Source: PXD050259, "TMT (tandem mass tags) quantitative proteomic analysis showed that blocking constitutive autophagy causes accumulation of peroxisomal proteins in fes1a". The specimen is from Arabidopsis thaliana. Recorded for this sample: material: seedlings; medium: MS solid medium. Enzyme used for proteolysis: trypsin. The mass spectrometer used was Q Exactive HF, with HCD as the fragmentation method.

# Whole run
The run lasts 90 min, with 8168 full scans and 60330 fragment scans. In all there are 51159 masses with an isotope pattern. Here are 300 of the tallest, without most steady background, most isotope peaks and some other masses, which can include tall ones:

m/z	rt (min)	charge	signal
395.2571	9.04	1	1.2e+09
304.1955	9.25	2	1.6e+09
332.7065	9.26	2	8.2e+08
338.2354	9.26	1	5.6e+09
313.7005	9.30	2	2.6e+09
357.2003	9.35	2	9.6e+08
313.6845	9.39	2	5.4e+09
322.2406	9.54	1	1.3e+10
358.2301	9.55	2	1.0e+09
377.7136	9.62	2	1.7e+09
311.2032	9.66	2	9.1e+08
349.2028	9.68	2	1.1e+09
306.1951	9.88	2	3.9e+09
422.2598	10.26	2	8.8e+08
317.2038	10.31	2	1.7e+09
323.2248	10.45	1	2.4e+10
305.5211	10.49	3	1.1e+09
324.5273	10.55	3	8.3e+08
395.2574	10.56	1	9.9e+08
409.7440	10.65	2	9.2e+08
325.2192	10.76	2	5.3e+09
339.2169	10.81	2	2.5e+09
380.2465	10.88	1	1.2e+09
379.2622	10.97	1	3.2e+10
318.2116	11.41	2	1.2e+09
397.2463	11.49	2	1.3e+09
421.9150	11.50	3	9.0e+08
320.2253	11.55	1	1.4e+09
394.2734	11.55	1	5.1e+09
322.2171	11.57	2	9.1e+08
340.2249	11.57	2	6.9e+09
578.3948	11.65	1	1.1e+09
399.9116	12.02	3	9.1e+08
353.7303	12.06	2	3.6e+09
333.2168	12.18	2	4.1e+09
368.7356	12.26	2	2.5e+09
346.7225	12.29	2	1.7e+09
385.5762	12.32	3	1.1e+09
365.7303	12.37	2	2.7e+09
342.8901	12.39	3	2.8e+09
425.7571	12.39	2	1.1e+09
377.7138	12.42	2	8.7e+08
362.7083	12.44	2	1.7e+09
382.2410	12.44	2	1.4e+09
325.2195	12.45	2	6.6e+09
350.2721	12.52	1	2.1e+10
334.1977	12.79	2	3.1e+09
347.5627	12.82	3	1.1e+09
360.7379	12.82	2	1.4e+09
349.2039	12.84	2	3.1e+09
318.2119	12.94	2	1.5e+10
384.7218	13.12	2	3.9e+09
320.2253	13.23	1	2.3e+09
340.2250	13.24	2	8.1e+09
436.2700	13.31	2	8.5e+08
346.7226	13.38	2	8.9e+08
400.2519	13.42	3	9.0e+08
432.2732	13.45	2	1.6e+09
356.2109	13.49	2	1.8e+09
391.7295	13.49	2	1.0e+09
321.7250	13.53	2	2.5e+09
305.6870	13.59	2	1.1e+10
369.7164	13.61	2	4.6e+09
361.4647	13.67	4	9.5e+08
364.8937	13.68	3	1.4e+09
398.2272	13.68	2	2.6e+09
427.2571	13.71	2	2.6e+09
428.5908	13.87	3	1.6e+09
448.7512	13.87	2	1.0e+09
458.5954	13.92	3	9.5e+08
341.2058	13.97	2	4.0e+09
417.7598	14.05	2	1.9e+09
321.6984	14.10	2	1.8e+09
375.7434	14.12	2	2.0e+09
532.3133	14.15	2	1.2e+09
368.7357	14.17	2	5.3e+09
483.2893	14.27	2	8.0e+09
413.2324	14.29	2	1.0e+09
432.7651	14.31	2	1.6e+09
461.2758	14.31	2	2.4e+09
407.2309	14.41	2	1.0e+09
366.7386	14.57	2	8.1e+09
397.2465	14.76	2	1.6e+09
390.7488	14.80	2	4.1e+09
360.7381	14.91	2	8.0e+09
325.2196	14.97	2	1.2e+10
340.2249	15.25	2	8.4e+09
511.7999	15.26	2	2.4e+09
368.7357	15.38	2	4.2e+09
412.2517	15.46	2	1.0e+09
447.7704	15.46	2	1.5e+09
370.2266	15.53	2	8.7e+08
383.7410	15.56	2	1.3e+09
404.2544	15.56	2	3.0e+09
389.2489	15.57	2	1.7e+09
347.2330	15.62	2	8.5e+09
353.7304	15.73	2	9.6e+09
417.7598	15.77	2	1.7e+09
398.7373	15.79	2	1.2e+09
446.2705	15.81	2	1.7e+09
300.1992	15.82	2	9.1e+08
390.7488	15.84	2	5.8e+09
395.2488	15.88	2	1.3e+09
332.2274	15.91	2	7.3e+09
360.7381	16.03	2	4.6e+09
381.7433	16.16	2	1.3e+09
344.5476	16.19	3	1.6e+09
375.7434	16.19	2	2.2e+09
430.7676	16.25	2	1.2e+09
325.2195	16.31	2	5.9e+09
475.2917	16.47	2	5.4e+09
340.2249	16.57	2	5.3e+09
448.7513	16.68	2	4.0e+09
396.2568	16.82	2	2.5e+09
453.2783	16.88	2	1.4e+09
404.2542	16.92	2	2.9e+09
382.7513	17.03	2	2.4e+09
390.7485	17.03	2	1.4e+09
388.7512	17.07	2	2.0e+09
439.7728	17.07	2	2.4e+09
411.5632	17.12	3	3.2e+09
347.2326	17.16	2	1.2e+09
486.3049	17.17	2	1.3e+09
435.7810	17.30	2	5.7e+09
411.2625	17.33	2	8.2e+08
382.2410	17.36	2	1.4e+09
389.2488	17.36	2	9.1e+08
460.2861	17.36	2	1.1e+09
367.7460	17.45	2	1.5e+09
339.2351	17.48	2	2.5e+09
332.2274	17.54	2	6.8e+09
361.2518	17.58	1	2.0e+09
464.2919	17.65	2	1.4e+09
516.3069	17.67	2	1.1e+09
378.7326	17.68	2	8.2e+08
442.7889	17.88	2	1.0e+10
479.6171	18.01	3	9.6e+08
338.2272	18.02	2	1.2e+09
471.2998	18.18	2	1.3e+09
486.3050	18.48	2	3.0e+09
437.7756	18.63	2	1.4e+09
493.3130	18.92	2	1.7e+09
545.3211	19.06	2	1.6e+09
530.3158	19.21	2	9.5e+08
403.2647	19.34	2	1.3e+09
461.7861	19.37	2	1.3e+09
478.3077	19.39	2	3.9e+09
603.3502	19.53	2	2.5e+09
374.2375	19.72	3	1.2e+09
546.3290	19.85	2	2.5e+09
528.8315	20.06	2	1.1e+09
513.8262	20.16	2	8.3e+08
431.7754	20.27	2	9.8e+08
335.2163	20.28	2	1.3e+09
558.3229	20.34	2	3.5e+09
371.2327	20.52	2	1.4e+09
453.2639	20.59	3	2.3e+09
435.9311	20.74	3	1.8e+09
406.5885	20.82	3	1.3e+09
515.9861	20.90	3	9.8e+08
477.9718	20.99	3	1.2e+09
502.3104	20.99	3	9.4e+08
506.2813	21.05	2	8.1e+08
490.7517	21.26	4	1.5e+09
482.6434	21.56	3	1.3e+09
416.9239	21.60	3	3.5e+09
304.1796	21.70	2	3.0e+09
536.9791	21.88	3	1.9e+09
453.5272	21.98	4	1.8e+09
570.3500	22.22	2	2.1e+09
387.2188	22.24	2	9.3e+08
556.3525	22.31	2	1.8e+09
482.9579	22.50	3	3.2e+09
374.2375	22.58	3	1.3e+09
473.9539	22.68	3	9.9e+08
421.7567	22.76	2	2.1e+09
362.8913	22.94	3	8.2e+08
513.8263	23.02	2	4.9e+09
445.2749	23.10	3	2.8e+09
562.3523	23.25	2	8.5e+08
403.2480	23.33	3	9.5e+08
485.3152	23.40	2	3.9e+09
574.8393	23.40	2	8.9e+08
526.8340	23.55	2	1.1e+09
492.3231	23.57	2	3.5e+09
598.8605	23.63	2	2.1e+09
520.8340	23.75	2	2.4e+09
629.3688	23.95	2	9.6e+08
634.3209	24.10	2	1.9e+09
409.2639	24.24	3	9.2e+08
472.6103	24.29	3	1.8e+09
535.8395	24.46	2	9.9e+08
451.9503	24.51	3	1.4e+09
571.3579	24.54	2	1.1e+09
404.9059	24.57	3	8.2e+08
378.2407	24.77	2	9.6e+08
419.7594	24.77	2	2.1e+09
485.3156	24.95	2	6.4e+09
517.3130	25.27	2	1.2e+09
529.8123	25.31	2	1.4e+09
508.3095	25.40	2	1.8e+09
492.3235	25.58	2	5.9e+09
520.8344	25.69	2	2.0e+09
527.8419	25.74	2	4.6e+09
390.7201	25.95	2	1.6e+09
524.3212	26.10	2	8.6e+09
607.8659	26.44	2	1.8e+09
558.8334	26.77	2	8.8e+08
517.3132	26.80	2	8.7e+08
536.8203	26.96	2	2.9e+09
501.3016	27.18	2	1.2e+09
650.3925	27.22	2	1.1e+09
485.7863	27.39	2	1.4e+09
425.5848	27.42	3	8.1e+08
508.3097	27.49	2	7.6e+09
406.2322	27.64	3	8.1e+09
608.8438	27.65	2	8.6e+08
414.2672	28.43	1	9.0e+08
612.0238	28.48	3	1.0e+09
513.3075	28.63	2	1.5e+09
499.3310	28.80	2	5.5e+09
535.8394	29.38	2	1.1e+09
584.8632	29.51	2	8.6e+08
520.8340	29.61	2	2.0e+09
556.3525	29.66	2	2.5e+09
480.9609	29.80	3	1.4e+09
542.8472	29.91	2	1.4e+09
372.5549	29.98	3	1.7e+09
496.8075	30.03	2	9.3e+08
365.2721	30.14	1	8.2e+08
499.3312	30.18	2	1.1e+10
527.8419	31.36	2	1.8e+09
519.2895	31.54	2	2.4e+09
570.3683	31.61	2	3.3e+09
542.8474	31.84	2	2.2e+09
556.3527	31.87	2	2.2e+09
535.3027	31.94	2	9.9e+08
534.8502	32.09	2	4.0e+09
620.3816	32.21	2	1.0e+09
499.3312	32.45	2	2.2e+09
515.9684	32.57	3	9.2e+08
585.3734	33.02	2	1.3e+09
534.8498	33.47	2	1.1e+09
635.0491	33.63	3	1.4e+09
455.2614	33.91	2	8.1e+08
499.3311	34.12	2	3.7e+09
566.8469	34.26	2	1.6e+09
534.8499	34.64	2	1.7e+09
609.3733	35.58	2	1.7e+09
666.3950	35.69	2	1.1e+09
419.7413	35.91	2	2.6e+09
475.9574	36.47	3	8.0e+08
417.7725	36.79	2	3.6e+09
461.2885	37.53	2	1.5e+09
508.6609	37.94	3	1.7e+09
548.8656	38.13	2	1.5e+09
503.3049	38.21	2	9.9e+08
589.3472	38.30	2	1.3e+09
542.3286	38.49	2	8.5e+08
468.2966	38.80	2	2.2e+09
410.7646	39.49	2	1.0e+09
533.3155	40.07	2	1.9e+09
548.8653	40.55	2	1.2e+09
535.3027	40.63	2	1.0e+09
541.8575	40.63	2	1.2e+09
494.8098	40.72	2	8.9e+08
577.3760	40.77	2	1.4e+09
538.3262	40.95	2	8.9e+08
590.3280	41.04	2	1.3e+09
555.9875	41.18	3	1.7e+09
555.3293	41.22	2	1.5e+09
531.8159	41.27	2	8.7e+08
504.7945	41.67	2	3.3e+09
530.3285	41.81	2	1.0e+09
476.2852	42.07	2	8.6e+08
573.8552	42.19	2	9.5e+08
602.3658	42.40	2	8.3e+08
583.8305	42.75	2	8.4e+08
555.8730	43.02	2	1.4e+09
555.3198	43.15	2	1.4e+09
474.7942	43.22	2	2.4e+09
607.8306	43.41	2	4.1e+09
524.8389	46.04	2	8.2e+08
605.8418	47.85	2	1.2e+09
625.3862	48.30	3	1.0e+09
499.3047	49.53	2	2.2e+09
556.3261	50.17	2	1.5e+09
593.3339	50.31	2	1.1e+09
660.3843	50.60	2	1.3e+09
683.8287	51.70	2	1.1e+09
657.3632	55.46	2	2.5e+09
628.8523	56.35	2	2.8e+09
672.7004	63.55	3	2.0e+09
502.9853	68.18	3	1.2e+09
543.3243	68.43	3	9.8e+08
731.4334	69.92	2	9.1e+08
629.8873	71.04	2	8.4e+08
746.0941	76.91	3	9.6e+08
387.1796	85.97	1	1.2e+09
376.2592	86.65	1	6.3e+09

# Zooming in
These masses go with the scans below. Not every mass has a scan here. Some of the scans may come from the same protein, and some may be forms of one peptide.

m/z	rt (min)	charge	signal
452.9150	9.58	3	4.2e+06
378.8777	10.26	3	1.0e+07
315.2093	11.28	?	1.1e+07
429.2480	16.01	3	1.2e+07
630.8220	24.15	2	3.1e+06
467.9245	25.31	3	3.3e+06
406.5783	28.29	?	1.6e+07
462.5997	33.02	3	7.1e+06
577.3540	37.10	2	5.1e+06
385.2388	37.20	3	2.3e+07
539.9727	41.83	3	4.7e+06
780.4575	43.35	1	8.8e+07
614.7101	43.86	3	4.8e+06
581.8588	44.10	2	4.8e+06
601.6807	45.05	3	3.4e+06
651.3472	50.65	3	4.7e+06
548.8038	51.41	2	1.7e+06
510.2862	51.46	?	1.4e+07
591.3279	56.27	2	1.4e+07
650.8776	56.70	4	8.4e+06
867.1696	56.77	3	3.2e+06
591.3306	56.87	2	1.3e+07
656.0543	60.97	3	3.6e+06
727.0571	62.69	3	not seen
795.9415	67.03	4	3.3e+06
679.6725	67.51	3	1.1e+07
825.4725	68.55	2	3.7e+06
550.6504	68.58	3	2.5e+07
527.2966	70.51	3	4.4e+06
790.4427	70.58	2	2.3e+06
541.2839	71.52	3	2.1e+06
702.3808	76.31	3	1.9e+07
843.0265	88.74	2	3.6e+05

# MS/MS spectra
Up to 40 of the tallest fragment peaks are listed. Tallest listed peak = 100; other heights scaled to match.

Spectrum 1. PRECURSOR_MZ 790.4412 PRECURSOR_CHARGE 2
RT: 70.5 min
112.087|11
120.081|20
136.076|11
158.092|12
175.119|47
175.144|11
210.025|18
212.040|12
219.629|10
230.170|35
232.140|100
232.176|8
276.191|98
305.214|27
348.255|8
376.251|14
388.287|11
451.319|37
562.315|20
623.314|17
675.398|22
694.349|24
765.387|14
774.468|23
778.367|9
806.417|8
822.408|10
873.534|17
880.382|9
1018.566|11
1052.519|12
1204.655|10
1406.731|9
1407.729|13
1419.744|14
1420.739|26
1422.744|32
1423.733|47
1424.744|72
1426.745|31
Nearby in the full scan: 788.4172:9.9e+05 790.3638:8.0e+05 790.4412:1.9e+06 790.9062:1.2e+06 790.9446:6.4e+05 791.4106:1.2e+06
Top candidate: (tmtpro)-AGEIVVFNVDGR (0.99)
Peaks accounted for:
112.09  immonium R-NH3
120.08  immonium F
158.09  y1-NH3
175.12  y1
232.14  y2
305.21  whole tag
348.26  a1
376.25  b1
562.32  b3
675.40  b4
774.47  b5
806.42  y7
873.53  b6
1018.57  y9

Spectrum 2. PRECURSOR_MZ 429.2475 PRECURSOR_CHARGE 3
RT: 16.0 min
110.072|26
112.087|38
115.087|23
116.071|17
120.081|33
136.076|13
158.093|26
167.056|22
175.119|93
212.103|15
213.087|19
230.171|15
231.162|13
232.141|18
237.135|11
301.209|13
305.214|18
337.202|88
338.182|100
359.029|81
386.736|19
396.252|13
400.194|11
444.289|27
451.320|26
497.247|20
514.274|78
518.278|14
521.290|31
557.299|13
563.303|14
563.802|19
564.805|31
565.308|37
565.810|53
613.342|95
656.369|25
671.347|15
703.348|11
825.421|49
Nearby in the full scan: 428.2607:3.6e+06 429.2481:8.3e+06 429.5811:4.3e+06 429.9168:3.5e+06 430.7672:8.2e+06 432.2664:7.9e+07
Top candidate: (tmtpro)-RPDVPNQR (0.99)
Peaks accounted for:
112.09  immonium R-NH3
158.09  y1-NH3
175.12  y1
212.10  int PN
213.09  int PD
231.16  b1^2+
305.21  whole tag
337.20  b3^2+
386.74  b4^2+
400.19  y3-NH3
497.25  y4-NH3
514.27  y4
613.34  y5
656.37  b3-NH3
825.42  y7

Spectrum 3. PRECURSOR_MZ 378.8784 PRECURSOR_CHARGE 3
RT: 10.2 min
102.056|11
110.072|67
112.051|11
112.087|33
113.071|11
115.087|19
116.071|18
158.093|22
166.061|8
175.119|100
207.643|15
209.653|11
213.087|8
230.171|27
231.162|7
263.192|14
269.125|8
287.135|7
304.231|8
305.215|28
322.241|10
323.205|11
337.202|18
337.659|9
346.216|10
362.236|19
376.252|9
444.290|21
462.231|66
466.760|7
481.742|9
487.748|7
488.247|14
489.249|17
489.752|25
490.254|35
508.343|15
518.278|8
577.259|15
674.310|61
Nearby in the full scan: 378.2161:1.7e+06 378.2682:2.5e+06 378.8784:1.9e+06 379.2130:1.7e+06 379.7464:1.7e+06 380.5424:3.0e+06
Top candidate: (tmtpro)-RPDSAER (0.98)
Peaks accounted for:
102.06  immonium E
112.09  immonium R-NH3
158.09  y1-NH3
175.12  y1
231.16  b1^2+
287.14  y2-NH3
305.22  whole tag
337.20  b3^2+
337.66  y6^2+
462.23  y4
577.26  y5
674.31  y6

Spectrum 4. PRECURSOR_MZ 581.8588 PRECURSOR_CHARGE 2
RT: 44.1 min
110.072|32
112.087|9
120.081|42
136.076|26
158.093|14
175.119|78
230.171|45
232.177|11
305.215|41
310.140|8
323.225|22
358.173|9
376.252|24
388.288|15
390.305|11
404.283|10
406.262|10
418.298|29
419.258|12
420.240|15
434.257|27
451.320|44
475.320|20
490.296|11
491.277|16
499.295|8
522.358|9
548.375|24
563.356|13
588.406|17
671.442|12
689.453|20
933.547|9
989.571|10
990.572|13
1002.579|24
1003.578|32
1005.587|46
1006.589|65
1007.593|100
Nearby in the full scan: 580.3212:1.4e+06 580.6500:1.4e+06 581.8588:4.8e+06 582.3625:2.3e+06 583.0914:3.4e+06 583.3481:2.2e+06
Top candidate: (tmtpro)-AVLTVAER (0.99)
Peaks accounted for:
112.09  immonium R-NH3
158.09  y1-NH3
175.12  y1
305.22  whole tag
358.17  y3-NH3
376.25  b1
475.32  b2
588.41  b3
671.44  b4-H2O
689.45  b4

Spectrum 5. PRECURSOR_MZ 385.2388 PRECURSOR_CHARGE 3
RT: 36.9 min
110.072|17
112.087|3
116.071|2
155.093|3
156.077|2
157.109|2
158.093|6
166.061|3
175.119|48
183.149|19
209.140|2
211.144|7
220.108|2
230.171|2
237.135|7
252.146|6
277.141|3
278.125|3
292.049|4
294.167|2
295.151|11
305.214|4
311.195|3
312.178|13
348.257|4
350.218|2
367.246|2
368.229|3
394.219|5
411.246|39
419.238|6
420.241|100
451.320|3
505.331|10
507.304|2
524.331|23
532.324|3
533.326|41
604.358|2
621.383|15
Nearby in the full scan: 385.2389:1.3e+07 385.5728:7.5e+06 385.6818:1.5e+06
Top candidate: (tmtpro)-DIPIVHR (0.99)
Peaks accounted for:
110.07  immonium H
112.09  immonium R-NH3
157.11  y1-H2O
158.09  y1-NH3
175.12  y1
183.15  int IP-CO
209.14  int VH-CO
211.14  int IP
237.14  int VH
294.17  y2-H2O
295.15  y2-NH3
305.21  whole tag
311.20  y5^2+
312.18  y2
350.22  int IVH
394.22  y3-NH3
411.25  y3
420.24  b1
505.33  a2
507.30  y4-NH3
524.33  y4
533.33  b2
604.36  y5-NH3
621.38  y5

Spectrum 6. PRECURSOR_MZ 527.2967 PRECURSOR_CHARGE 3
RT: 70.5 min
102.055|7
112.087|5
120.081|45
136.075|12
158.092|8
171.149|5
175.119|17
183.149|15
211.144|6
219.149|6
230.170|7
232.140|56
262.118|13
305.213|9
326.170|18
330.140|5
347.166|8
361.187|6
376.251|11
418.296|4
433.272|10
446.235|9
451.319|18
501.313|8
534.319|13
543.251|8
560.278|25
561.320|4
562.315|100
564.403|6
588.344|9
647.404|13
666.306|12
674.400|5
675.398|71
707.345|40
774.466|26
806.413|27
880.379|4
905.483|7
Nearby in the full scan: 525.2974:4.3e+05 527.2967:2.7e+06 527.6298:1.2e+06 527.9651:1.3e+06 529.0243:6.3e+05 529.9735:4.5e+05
The same neutral mass as scan 1, in a different charge state and at about the same time. Recurring here: scan 1's b1, b3, b4, b5, y1, y2 and y7.
Top candidate: (tmtpro)-AGEIVVFNVDGR (0.99)
Peaks accounted for:
102.06  immonium E
112.09  immonium R-NH3
120.08  immonium F
158.09  y1-NH3
175.12  y1
232.14  y2
262.12  int FN
305.21  whole tag
330.14  y3-NH3
347.17  y3
361.19  int VFN
376.25  b1
433.27  b2
446.24  y4
534.32  a3
543.25  y5-NH3
560.28  y5
562.32  b3
647.40  a4
675.40  b4
707.35  y6
774.47  b5
806.41  y7
905.48  y8

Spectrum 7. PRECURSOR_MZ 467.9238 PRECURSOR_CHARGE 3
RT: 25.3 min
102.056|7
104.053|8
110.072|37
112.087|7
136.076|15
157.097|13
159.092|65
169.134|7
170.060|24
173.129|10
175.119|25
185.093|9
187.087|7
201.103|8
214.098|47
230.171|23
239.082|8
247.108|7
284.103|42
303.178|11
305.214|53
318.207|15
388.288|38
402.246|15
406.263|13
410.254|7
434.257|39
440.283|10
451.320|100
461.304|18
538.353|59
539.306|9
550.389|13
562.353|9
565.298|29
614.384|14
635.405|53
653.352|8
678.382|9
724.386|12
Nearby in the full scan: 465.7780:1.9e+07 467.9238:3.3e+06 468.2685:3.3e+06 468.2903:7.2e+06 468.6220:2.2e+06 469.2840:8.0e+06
Top candidate: (tmtpro)-EMIANHVQR (0.99)
Peaks accounted for:
102.06  immonium E
104.05  immonium M
110.07  immonium H
112.09  immonium R-NH3
175.12  y1
303.18  y2
305.21  whole tag
402.25  y3
406.26  a1
434.26  b1
539.31  y4
565.30  b2
653.35  y5
678.38  b3
724.39  y6

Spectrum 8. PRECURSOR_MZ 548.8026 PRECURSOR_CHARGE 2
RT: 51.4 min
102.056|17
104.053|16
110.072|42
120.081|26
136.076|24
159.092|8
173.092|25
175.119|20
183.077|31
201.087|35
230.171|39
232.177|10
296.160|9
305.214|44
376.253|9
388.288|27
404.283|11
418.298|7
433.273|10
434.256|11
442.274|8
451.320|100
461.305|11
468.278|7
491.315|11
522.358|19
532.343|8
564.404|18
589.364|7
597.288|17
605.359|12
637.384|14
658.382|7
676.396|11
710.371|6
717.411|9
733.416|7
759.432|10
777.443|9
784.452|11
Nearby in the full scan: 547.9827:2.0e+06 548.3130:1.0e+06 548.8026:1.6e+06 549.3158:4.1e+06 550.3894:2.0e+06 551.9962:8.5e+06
Top candidate: (tmtpro)-AGVGSTMAV (0.85)
Peaks accounted for:
104.05  immonium M
305.21  whole tag
376.25  b1
433.27  b2
532.34  b3
589.36  b4
658.38  b5-H2O
676.40  b5
759.43  b6-H2O
777.44  b6

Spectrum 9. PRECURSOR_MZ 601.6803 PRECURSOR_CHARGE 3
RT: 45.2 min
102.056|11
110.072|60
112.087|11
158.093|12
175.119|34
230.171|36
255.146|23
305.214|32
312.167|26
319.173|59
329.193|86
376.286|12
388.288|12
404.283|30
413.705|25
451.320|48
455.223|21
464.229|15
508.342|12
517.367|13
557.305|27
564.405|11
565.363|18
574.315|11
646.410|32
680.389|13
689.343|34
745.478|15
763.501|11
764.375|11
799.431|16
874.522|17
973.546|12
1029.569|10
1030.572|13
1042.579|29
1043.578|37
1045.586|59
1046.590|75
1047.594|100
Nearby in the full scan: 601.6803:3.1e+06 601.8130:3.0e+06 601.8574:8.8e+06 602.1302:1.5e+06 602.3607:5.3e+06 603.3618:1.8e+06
Top candidate: (tmtpro)-GPN(deam)DHTIAQIK(tmtpro) (0.95)
Peaks accounted for:
110.07  immonium H
305.21  whole tag
413.71  b5^2+
451.32  y1
455.22  b6-H2O^2+
464.23  b6^2+
564.41  y2
574.32  b3
689.34  b4
763.50  y4

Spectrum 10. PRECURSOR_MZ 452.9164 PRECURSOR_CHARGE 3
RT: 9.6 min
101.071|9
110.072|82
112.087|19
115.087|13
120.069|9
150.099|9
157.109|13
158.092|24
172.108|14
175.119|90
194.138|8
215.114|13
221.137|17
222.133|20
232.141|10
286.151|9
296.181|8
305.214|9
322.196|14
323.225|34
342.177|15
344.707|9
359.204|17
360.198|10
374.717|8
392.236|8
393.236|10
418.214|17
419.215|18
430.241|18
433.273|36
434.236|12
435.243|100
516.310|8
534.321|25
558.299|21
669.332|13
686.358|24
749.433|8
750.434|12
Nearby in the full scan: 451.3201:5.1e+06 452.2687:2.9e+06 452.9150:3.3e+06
Top candidate: (tmtpro)-QTHQQAPSR (0.99)
Peaks accounted for:
101.07  immonium Q
110.07  immonium H
112.09  immonium R-NH3
157.11  y1-H2O
158.09  y1-NH3
175.12  y1
305.21  whole tag
342.18  y3-NH3
359.20  y3
430.24  y4
433.27  b1
516.31  b2-H2O
534.32  b2
558.30  y5
669.33  y6-NH3
686.36  y6

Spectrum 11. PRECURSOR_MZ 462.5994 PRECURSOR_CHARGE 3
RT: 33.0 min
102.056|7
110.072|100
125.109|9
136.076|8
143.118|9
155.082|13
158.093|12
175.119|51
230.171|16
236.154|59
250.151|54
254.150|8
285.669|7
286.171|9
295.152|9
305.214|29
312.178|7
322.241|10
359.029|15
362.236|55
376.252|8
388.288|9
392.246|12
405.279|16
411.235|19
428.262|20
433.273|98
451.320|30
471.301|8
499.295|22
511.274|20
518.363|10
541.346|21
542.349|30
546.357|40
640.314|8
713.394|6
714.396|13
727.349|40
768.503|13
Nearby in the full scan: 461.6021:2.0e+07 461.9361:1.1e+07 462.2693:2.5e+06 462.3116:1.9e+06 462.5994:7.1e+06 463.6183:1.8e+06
Top candidate: (tmtpro)-QLLSEAQHR (0.99)
Peaks accounted for:
102.06  immonium E
110.07  immonium H
158.09  y1-NH3
175.12  y1
295.15  y2-NH3
305.21  whole tag
312.18  y2
405.28  a1
433.27  b1
511.27  y4
518.36  a2
546.36  b2
640.31  y5
727.35  y6

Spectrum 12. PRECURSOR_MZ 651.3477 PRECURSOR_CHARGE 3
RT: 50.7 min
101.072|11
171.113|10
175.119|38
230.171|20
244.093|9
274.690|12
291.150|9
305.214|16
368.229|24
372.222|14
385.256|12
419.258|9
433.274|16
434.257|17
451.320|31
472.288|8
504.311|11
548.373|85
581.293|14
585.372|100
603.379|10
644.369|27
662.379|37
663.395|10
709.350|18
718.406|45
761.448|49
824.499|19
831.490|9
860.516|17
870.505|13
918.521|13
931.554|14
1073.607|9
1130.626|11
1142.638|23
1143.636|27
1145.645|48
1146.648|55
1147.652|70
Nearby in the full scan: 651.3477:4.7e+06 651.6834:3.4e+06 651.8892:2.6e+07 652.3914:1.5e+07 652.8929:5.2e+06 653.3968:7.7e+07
Top candidate: (tmtpro)-EM(ox)QIQNPTAIM(ox)IAR (0.90)
Peaks accounted for:
101.07  immonium Q
175.12  y1
305.21  whole tag
434.26  b1
581.29  b2
709.35  b3
824.50  y8-CH4SO
Probably co-isolated: (tmtpro)-QAVDISPLR [z=2] - y3 385.26, y4 472.29, b2 504.31, y5 585.37, b3 603.38, b4 718.41, b5 831.49, y8 870.51, b6 918.52

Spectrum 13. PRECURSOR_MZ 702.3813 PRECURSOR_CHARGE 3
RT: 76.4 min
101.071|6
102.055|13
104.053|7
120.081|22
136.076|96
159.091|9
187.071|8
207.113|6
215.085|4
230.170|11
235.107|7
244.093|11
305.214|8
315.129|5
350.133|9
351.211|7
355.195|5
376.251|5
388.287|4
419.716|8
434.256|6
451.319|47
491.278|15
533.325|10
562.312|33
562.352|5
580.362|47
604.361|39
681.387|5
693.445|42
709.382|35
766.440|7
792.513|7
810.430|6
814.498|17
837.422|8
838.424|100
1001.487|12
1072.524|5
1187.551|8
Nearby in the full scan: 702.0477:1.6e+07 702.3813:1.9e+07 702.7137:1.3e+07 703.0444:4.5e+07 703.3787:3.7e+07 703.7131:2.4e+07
Top candidate: (tmtpro)-EVAPIMTEYWEK(tmtpro) isolated at M+1 (0.99)
Peaks accounted for:
102.06  immonium E
104.05  immonium M
136.08  immonium Y
159.09  immonium W
305.21  whole tag
434.26  b1
451.32  y1
533.33  b2
562.35  y2-H2O
580.36  y2
604.36  b3
766.44  y3
814.50  b5

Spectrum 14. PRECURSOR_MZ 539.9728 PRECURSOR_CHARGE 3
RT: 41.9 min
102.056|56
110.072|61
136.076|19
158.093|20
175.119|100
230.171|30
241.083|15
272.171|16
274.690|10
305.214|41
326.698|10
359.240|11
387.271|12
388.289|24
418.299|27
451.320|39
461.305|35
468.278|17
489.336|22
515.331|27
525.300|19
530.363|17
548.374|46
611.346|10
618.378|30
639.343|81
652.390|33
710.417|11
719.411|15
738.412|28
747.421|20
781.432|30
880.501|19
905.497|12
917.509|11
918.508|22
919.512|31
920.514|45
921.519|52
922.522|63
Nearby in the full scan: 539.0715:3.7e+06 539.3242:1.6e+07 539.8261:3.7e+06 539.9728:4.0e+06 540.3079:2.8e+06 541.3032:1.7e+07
Top candidate: (tmtpro)-YGNVVEHQVIR (0.99)
Peaks accounted for:
102.06  immonium E
110.07  immonium H
136.08  immonium Y
158.09  y1-NH3
175.12  y1
305.21  whole tag
326.70  y5^2+
387.27  y3
468.28  b1
515.33  y4
525.30  b2
611.35  a3
639.34  b3
652.39  y5
710.42  a4
738.41  b4
781.43  y6
880.50  y7

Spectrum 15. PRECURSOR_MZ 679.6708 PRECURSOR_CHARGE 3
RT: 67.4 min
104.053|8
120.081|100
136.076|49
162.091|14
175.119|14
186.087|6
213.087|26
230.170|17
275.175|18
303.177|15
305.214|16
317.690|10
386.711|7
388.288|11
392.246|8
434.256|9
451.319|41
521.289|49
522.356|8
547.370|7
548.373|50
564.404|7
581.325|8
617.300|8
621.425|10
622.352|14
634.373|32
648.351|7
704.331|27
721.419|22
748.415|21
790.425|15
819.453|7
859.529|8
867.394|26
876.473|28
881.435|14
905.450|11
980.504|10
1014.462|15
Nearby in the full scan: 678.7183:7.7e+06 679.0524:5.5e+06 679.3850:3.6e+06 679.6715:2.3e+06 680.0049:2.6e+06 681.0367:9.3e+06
Top candidate: (tmtpro)-SEINAGFFYSNAEQR (0.99)
Peaks accounted for:
120.08  immonium F
136.08  immonium Y
175.12  y1
186.09  int NA
303.18  y2
305.21  whole tag
392.25  b1
521.29  b2
617.30  y5
634.37  b3
704.33  y6
748.42  b4
819.45  b5
867.39  y7
876.47  b6
1014.46  y8

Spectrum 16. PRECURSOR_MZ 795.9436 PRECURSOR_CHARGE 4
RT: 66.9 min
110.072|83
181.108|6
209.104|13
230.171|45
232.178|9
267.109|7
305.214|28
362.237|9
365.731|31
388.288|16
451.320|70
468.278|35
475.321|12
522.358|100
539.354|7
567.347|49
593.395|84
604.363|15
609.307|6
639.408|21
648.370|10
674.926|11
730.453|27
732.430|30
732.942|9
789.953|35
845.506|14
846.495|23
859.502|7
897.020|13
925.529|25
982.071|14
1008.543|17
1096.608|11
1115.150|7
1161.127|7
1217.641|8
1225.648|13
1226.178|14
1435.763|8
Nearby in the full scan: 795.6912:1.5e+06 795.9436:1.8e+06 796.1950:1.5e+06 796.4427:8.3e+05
Top candidate: not identified

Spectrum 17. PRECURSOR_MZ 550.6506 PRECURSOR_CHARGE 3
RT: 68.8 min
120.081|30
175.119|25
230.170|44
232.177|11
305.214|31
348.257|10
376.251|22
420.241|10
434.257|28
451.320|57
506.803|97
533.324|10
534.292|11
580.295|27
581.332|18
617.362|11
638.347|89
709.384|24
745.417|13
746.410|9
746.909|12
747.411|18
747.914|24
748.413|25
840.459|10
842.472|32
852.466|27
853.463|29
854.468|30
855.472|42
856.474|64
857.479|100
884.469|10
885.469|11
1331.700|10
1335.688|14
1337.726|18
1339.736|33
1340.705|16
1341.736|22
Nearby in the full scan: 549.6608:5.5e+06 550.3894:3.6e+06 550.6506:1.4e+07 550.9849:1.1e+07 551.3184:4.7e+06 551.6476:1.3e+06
Top candidate: (tmtpro)-EFQVPQEIISR (0.90)
Peaks accounted for:
120.08  immonium F
175.12  y1
305.21  whole tag
434.26  b1
581.33  b2
617.36  y5
709.38  b3
745.42  y6
842.47  y7

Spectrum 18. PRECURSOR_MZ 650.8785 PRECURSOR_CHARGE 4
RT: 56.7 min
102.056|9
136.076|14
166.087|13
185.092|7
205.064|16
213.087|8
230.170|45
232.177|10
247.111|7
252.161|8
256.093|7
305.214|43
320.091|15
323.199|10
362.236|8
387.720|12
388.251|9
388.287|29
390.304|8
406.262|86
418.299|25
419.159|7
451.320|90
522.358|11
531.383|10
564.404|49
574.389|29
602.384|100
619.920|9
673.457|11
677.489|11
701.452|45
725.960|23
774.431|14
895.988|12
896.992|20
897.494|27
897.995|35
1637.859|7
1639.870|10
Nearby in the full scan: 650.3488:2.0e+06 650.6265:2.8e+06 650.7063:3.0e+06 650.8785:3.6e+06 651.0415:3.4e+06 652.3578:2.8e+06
Top candidate: (tmtpro)-TPVVM(ox)GDEPDK(tmtpro)EILK(tmtpro) isolated at M+1 (0.99)
Peaks accounted for:
102.06  immonium E
185.09  int PD-CO
205.06  int M(ox)G
213.09  int PD
247.11  int VM(ox)
305.21  whole tag
320.09  int M(ox)GD
406.26  b1
419.16  int VM(ox)GD
451.32  y1
564.40  y2
574.39  a3
602.38  b3
619.92  y5^2+
673.46  a4
677.49  y3
701.45  b4
725.96  y7^2+
774.43  int EPDK(tmtpro)

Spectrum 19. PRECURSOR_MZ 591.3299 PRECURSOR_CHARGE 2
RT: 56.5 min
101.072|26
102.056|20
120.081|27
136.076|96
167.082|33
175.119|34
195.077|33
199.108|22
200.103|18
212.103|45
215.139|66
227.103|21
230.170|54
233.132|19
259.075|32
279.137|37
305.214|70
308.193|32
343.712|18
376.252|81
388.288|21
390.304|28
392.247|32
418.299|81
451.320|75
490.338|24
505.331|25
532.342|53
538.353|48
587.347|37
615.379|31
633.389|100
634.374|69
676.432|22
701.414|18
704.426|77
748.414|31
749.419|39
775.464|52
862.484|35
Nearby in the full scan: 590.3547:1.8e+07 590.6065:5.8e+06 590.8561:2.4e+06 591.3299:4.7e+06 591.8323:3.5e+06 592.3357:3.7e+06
Top candidate: (tmtpro)-LNTAAQM(ox)L (0.99)
Peaks accounted for:
101.07  immonium Q
215.14  y2-CH4SO
279.14  y2
305.21  whole tag
390.30  a1
418.30  b1
532.34  b2
615.38  b3-H2O
633.39  b3
676.43  a4
704.43  b4
775.46  b5

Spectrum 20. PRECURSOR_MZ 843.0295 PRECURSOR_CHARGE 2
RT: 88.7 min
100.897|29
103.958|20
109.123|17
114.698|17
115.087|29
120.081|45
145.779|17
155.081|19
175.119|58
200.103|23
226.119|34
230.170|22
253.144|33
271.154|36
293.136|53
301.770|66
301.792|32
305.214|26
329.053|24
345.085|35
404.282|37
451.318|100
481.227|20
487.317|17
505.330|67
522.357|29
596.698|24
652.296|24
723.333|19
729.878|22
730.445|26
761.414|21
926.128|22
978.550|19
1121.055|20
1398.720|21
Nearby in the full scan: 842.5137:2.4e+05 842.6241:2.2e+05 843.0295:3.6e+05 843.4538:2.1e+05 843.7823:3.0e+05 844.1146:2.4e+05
Top candidate: none found

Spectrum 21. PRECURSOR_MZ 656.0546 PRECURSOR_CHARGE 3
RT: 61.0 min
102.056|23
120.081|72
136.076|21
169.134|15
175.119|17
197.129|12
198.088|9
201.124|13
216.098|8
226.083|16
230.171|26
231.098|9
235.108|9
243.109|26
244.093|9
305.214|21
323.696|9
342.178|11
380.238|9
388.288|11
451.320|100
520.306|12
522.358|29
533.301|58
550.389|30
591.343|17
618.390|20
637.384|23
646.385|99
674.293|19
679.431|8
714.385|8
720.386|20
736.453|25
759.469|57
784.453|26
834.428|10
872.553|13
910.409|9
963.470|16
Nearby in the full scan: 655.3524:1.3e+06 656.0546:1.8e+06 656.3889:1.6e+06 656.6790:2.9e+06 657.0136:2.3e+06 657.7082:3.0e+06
Top candidate: (tmtpro)-GGNILLTEQGEVK(tmtpro) (0.99)
Peaks accounted for:
102.06  immonium E
231.10  int TE
305.21  whole tag
451.32  y1
533.30  b3
550.39  y2
618.39  a4
646.39  b4
679.43  y3
736.45  y4
759.47  b5
872.55  b6

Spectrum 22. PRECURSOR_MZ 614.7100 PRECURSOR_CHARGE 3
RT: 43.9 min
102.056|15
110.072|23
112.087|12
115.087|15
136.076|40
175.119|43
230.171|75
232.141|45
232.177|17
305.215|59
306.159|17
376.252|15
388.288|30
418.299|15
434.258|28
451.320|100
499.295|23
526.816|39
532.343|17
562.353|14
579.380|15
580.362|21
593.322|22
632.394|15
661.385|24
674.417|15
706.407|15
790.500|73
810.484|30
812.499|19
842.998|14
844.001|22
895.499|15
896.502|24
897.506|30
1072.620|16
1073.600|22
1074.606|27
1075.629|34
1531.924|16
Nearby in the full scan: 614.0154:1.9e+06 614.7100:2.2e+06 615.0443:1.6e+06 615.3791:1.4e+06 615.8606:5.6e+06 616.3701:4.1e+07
Top candidate: (tmtpro)-EAK(tmtpro)DPLEK(tmtpro) (0.99)
Peaks accounted for:
102.06  immonium E
305.22  whole tag
434.26  b1
451.32  y1
526.82  b4^2+
562.35  y2-H2O
580.36  y2
790.50  y4

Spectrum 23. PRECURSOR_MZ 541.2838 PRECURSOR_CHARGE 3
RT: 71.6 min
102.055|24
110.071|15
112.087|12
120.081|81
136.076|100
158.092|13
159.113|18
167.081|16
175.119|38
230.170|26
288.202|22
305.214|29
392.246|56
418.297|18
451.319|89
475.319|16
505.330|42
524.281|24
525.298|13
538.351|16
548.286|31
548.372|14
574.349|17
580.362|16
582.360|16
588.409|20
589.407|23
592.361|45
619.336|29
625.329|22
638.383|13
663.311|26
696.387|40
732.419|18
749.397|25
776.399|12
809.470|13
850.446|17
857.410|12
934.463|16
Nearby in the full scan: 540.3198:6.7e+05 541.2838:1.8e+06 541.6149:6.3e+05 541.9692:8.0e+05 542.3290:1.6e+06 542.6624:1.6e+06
Top candidate: unknown

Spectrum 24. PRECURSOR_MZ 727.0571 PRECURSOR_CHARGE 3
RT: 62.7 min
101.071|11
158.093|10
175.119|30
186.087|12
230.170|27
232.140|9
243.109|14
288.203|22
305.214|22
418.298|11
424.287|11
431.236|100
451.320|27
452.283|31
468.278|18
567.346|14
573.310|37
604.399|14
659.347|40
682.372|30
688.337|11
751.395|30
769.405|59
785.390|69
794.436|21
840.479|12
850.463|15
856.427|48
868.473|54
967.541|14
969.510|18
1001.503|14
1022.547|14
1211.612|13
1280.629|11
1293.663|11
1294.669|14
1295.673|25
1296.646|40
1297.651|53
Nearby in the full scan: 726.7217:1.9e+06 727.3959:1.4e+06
Top candidate: (tmtpro)-YVDSVVGGQIAPDNNIGR isolated at M+1 (0.99)
Peaks accounted for:
101.07  immonium Q
158.09  y1-NH3
175.12  y1
186.09  int GQ
232.14  y2
243.11  int GGQ
305.21  whole tag
468.28  b1
567.35  b2
573.31  y5
682.37  b3
688.34  y6
751.40  b4-H2O
769.41  b4
785.39  y7
840.48  a5
850.46  b5-H2O
856.43  y8
868.47  b5
967.54  b6
969.51  y9
1211.61  y12
1293.66  y13-NH3
1294.67  y13-NH3 13C

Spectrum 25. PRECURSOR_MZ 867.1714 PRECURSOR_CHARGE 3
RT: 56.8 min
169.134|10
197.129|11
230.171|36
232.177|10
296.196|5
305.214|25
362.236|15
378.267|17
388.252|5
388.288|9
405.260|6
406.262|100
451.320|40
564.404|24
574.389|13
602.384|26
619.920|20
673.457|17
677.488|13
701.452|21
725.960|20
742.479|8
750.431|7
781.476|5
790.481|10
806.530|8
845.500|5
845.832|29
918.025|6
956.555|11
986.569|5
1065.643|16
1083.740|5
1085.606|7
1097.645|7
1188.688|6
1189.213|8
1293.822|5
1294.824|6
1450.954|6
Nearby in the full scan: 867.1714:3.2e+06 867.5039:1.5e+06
Top candidate: (tmtpro)-TPVVM(ox)GDEPDK(tmtpro)EILK(tmtpro) (0.90)
Peaks accounted for:
169.13  int PV-CO
197.13  int PV
296.20  int PVV
305.21  whole tag
378.27  a1
406.26  b1
451.32  y1
564.40  y2
574.39  a3
602.38  b3
619.92  y5^2+
673.46  a4
677.49  y3
701.45  b4
725.96  y7^2+
781.48  y8-H2O^2+
790.48  y8^2+
806.53  y4
845.83  parent-CH4SO^3+

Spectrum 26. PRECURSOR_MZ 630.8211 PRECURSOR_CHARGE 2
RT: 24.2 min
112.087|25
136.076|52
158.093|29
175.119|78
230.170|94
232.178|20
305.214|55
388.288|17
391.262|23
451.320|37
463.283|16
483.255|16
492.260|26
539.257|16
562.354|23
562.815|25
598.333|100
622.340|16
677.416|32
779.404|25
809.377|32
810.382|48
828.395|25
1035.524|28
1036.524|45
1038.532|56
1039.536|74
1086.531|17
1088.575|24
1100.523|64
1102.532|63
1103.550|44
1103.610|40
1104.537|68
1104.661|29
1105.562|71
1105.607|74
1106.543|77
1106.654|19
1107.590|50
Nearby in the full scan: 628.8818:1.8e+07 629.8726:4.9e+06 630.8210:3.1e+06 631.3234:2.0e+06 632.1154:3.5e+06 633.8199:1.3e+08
Top candidate: (tmtpro)-TGVC(cam)GYGSR (0.99)
Peaks accounted for:
112.09  immonium R-NH3
136.08  immonium Y
158.09  y1-NH3
175.12  y1
305.21  whole tag
463.28  b2
539.26  y5
562.35  b3
779.40  b5
1086.53  b8

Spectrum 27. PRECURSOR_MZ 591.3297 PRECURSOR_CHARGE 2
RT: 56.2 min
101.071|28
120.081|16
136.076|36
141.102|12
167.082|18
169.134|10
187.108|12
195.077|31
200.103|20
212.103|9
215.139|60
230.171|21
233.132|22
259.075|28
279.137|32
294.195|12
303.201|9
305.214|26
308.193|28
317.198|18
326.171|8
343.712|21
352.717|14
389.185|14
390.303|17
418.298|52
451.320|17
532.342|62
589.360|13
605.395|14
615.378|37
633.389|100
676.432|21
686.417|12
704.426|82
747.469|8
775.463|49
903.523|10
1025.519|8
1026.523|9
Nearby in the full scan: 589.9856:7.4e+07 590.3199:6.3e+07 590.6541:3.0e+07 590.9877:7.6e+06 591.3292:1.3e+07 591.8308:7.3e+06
Same precursor as scan 19 and at about the same time. Shared peaks include that scan's b1, b2, b3, b4, b5 and y2.
Top candidate: (tmtpro)-LNTAAQM(ox)L (0.99)
Peaks accounted for:
101.07  immonium Q
200.10  int AQ
215.14  y2-CH4SO
279.14  y2
305.21  whole tag
389.19  y3-H2O
390.30  a1
418.30  b1
532.34  b2
605.40  a3
615.38  b3-H2O
633.39  b3
676.43  a4
686.42  b4-H2O
704.43  b4
747.47  a5
775.46  b5
903.52  b6

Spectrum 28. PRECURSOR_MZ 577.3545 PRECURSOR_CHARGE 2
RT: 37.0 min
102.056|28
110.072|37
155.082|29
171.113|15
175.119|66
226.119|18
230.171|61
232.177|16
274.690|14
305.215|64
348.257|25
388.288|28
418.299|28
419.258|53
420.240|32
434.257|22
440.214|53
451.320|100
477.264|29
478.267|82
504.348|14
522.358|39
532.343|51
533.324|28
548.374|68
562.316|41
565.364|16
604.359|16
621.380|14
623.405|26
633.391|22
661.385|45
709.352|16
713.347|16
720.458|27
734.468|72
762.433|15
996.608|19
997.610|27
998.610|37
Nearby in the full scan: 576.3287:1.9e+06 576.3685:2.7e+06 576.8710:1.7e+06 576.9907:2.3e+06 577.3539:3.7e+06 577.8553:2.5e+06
Same neutral mass as scan 5, at another charge and at about the same time. Recurring here: that scan's b1, b2, y1 and y5.
Top candidate: (tmtpro)-DIPIVHR (0.90)
Peaks accounted for:
110.07  immonium H
175.12  y1
305.22  whole tag
420.24  b1
533.32  b2
604.36  y5-NH3
621.38  y5
734.47  y6

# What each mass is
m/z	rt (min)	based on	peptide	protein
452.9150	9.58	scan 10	(tmtpro)-QTHQQAPSR	At2g20050/At2g20040
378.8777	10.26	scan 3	(tmtpro)-RPDSAER	TIF3F1
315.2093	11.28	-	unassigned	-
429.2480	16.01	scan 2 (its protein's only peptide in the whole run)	(tmtpro)-RPDVPNQR	CKL5 (rests on one peptide)
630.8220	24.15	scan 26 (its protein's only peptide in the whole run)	(tmtpro)-TGVC(cam)GYGSR	At5g18550 (or a close relative) (rests on one peptide)
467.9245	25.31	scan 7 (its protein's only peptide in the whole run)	(tmtpro)-EMIANHVQR	CUL3B (rests on one peptide)
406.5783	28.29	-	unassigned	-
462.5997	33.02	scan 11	(tmtpro)-QLLSEAQHR	CAMTA2 (or a close relative)
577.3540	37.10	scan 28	(tmtpro)-DIPIVHR	Signal peptidase complex catalytic subunit SEC11 (Q570X6)
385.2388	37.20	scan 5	(tmtpro)-DIPIVHR	Signal peptidase complex catalytic subunit SEC11 (Q570X6)
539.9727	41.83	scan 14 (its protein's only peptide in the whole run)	(tmtpro)-YGNVVEHQVIR	RRM domain-containing protein (A0A178VK17) (rests on one peptide)
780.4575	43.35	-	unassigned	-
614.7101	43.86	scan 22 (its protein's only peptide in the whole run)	(tmtpro)-EAK(tmtpro)DPLEK(tmtpro)	POLD1 (rests on one peptide)
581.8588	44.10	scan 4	(tmtpro)-AVLTVAER	CAMTA2
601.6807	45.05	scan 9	(tmtpro)-GPN(deam)DHTIAQIK(tmtpro)	CCT6A (or a close relative)
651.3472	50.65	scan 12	(tmtpro)-EM(ox)QIQNPTAIM(ox)IAR	CCT6A (or a close relative)
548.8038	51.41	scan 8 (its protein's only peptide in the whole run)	(tmtpro)-AGVGSTMAV	AWPM-19-like family protein (O23029) (rests on one peptide)
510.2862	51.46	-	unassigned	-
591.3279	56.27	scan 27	(tmtpro)-LNTAAQM(ox)L	TIF3F1
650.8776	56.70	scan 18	(tmtpro)-TPVVM(ox)GDEPDK(tmtpro)EILK(tmtpro) isolated at M+1	CCT6A
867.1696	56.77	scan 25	(tmtpro)-TPVVM(ox)GDEPDK(tmtpro)EILK(tmtpro)	CCT6A
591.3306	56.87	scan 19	(tmtpro)-LNTAAQM(ox)L	TIF3F1
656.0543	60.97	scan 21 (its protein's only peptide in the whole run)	(tmtpro)-GGNILLTEQGEVK(tmtpro)	SIK1 (rests on one peptide)
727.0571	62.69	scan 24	(tmtpro)-YVDSVVGGQIAPDNNIGR isolated at M+1	TIF3F1
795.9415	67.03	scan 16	unassigned	-
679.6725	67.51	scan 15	(tmtpro)-SEINAGFFYSNAEQR	CCT6A (or a close relative)
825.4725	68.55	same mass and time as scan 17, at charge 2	(tmtpro)-EFQVPQEIISR	At2g20050/At2g20040
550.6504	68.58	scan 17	(tmtpro)-EFQVPQEIISR	At2g20050/At2g20040
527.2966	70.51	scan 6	(tmtpro)-AGEIVVFNVDGR	Signal peptidase complex catalytic subunit SEC11 (Q570X6)
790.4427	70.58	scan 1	(tmtpro)-AGEIVVFNVDGR	Signal peptidase complex catalytic subunit SEC11 (Q570X6)
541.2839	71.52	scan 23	unassigned	-
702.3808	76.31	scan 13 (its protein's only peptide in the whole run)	(tmtpro)-EVAPIMTEYWEK(tmtpro) isolated at M+1	ACX4 (rests on one peptide)
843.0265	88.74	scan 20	unassigned	-

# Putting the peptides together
- Scans 1, 5, 6 and 28: 2 peptides of Signal peptidase complex catalytic subunit SEC11 (At1g52600, Q570X6). These scans cover residues 79-97 of its 180 residues.
- Scans 3, 19, 24 and 27: 3 peptides of Eukaryotic translation initiation factor 3 subunit F (TIF3F1, O04202). These scans cover residues 45-51, 221-238 and 286-293 of its 293 residues.
- Scans 4 and 11: 2 peptides of Calmodulin-binding transcription activator 2 (CAMTA2, Q6NPP4). These scans cover residues 17-25 and 782-789 of its 1050 residues. 1 of the peptides could also come from a close relative.
- Scans 9, 12, 15, 18 and 25: 4 peptides of T-complex protein 1 subunit zeta 1 (CCT6A, Q9M888). These scans cover residues 65-78, 138-152, 245-259 and 381-391 of its 535 residues. 3 of the peptides could also come from a close relative.
- Scans 10 and 17: 2 peptides of Protein phosphatase 2C and cyclic nucleotide-binding/kinase domain-containing protein (At2g20050/At2g20040, Q9SL76). These scans cover residues 23-31 and 1050-1060 of its 1094 residues.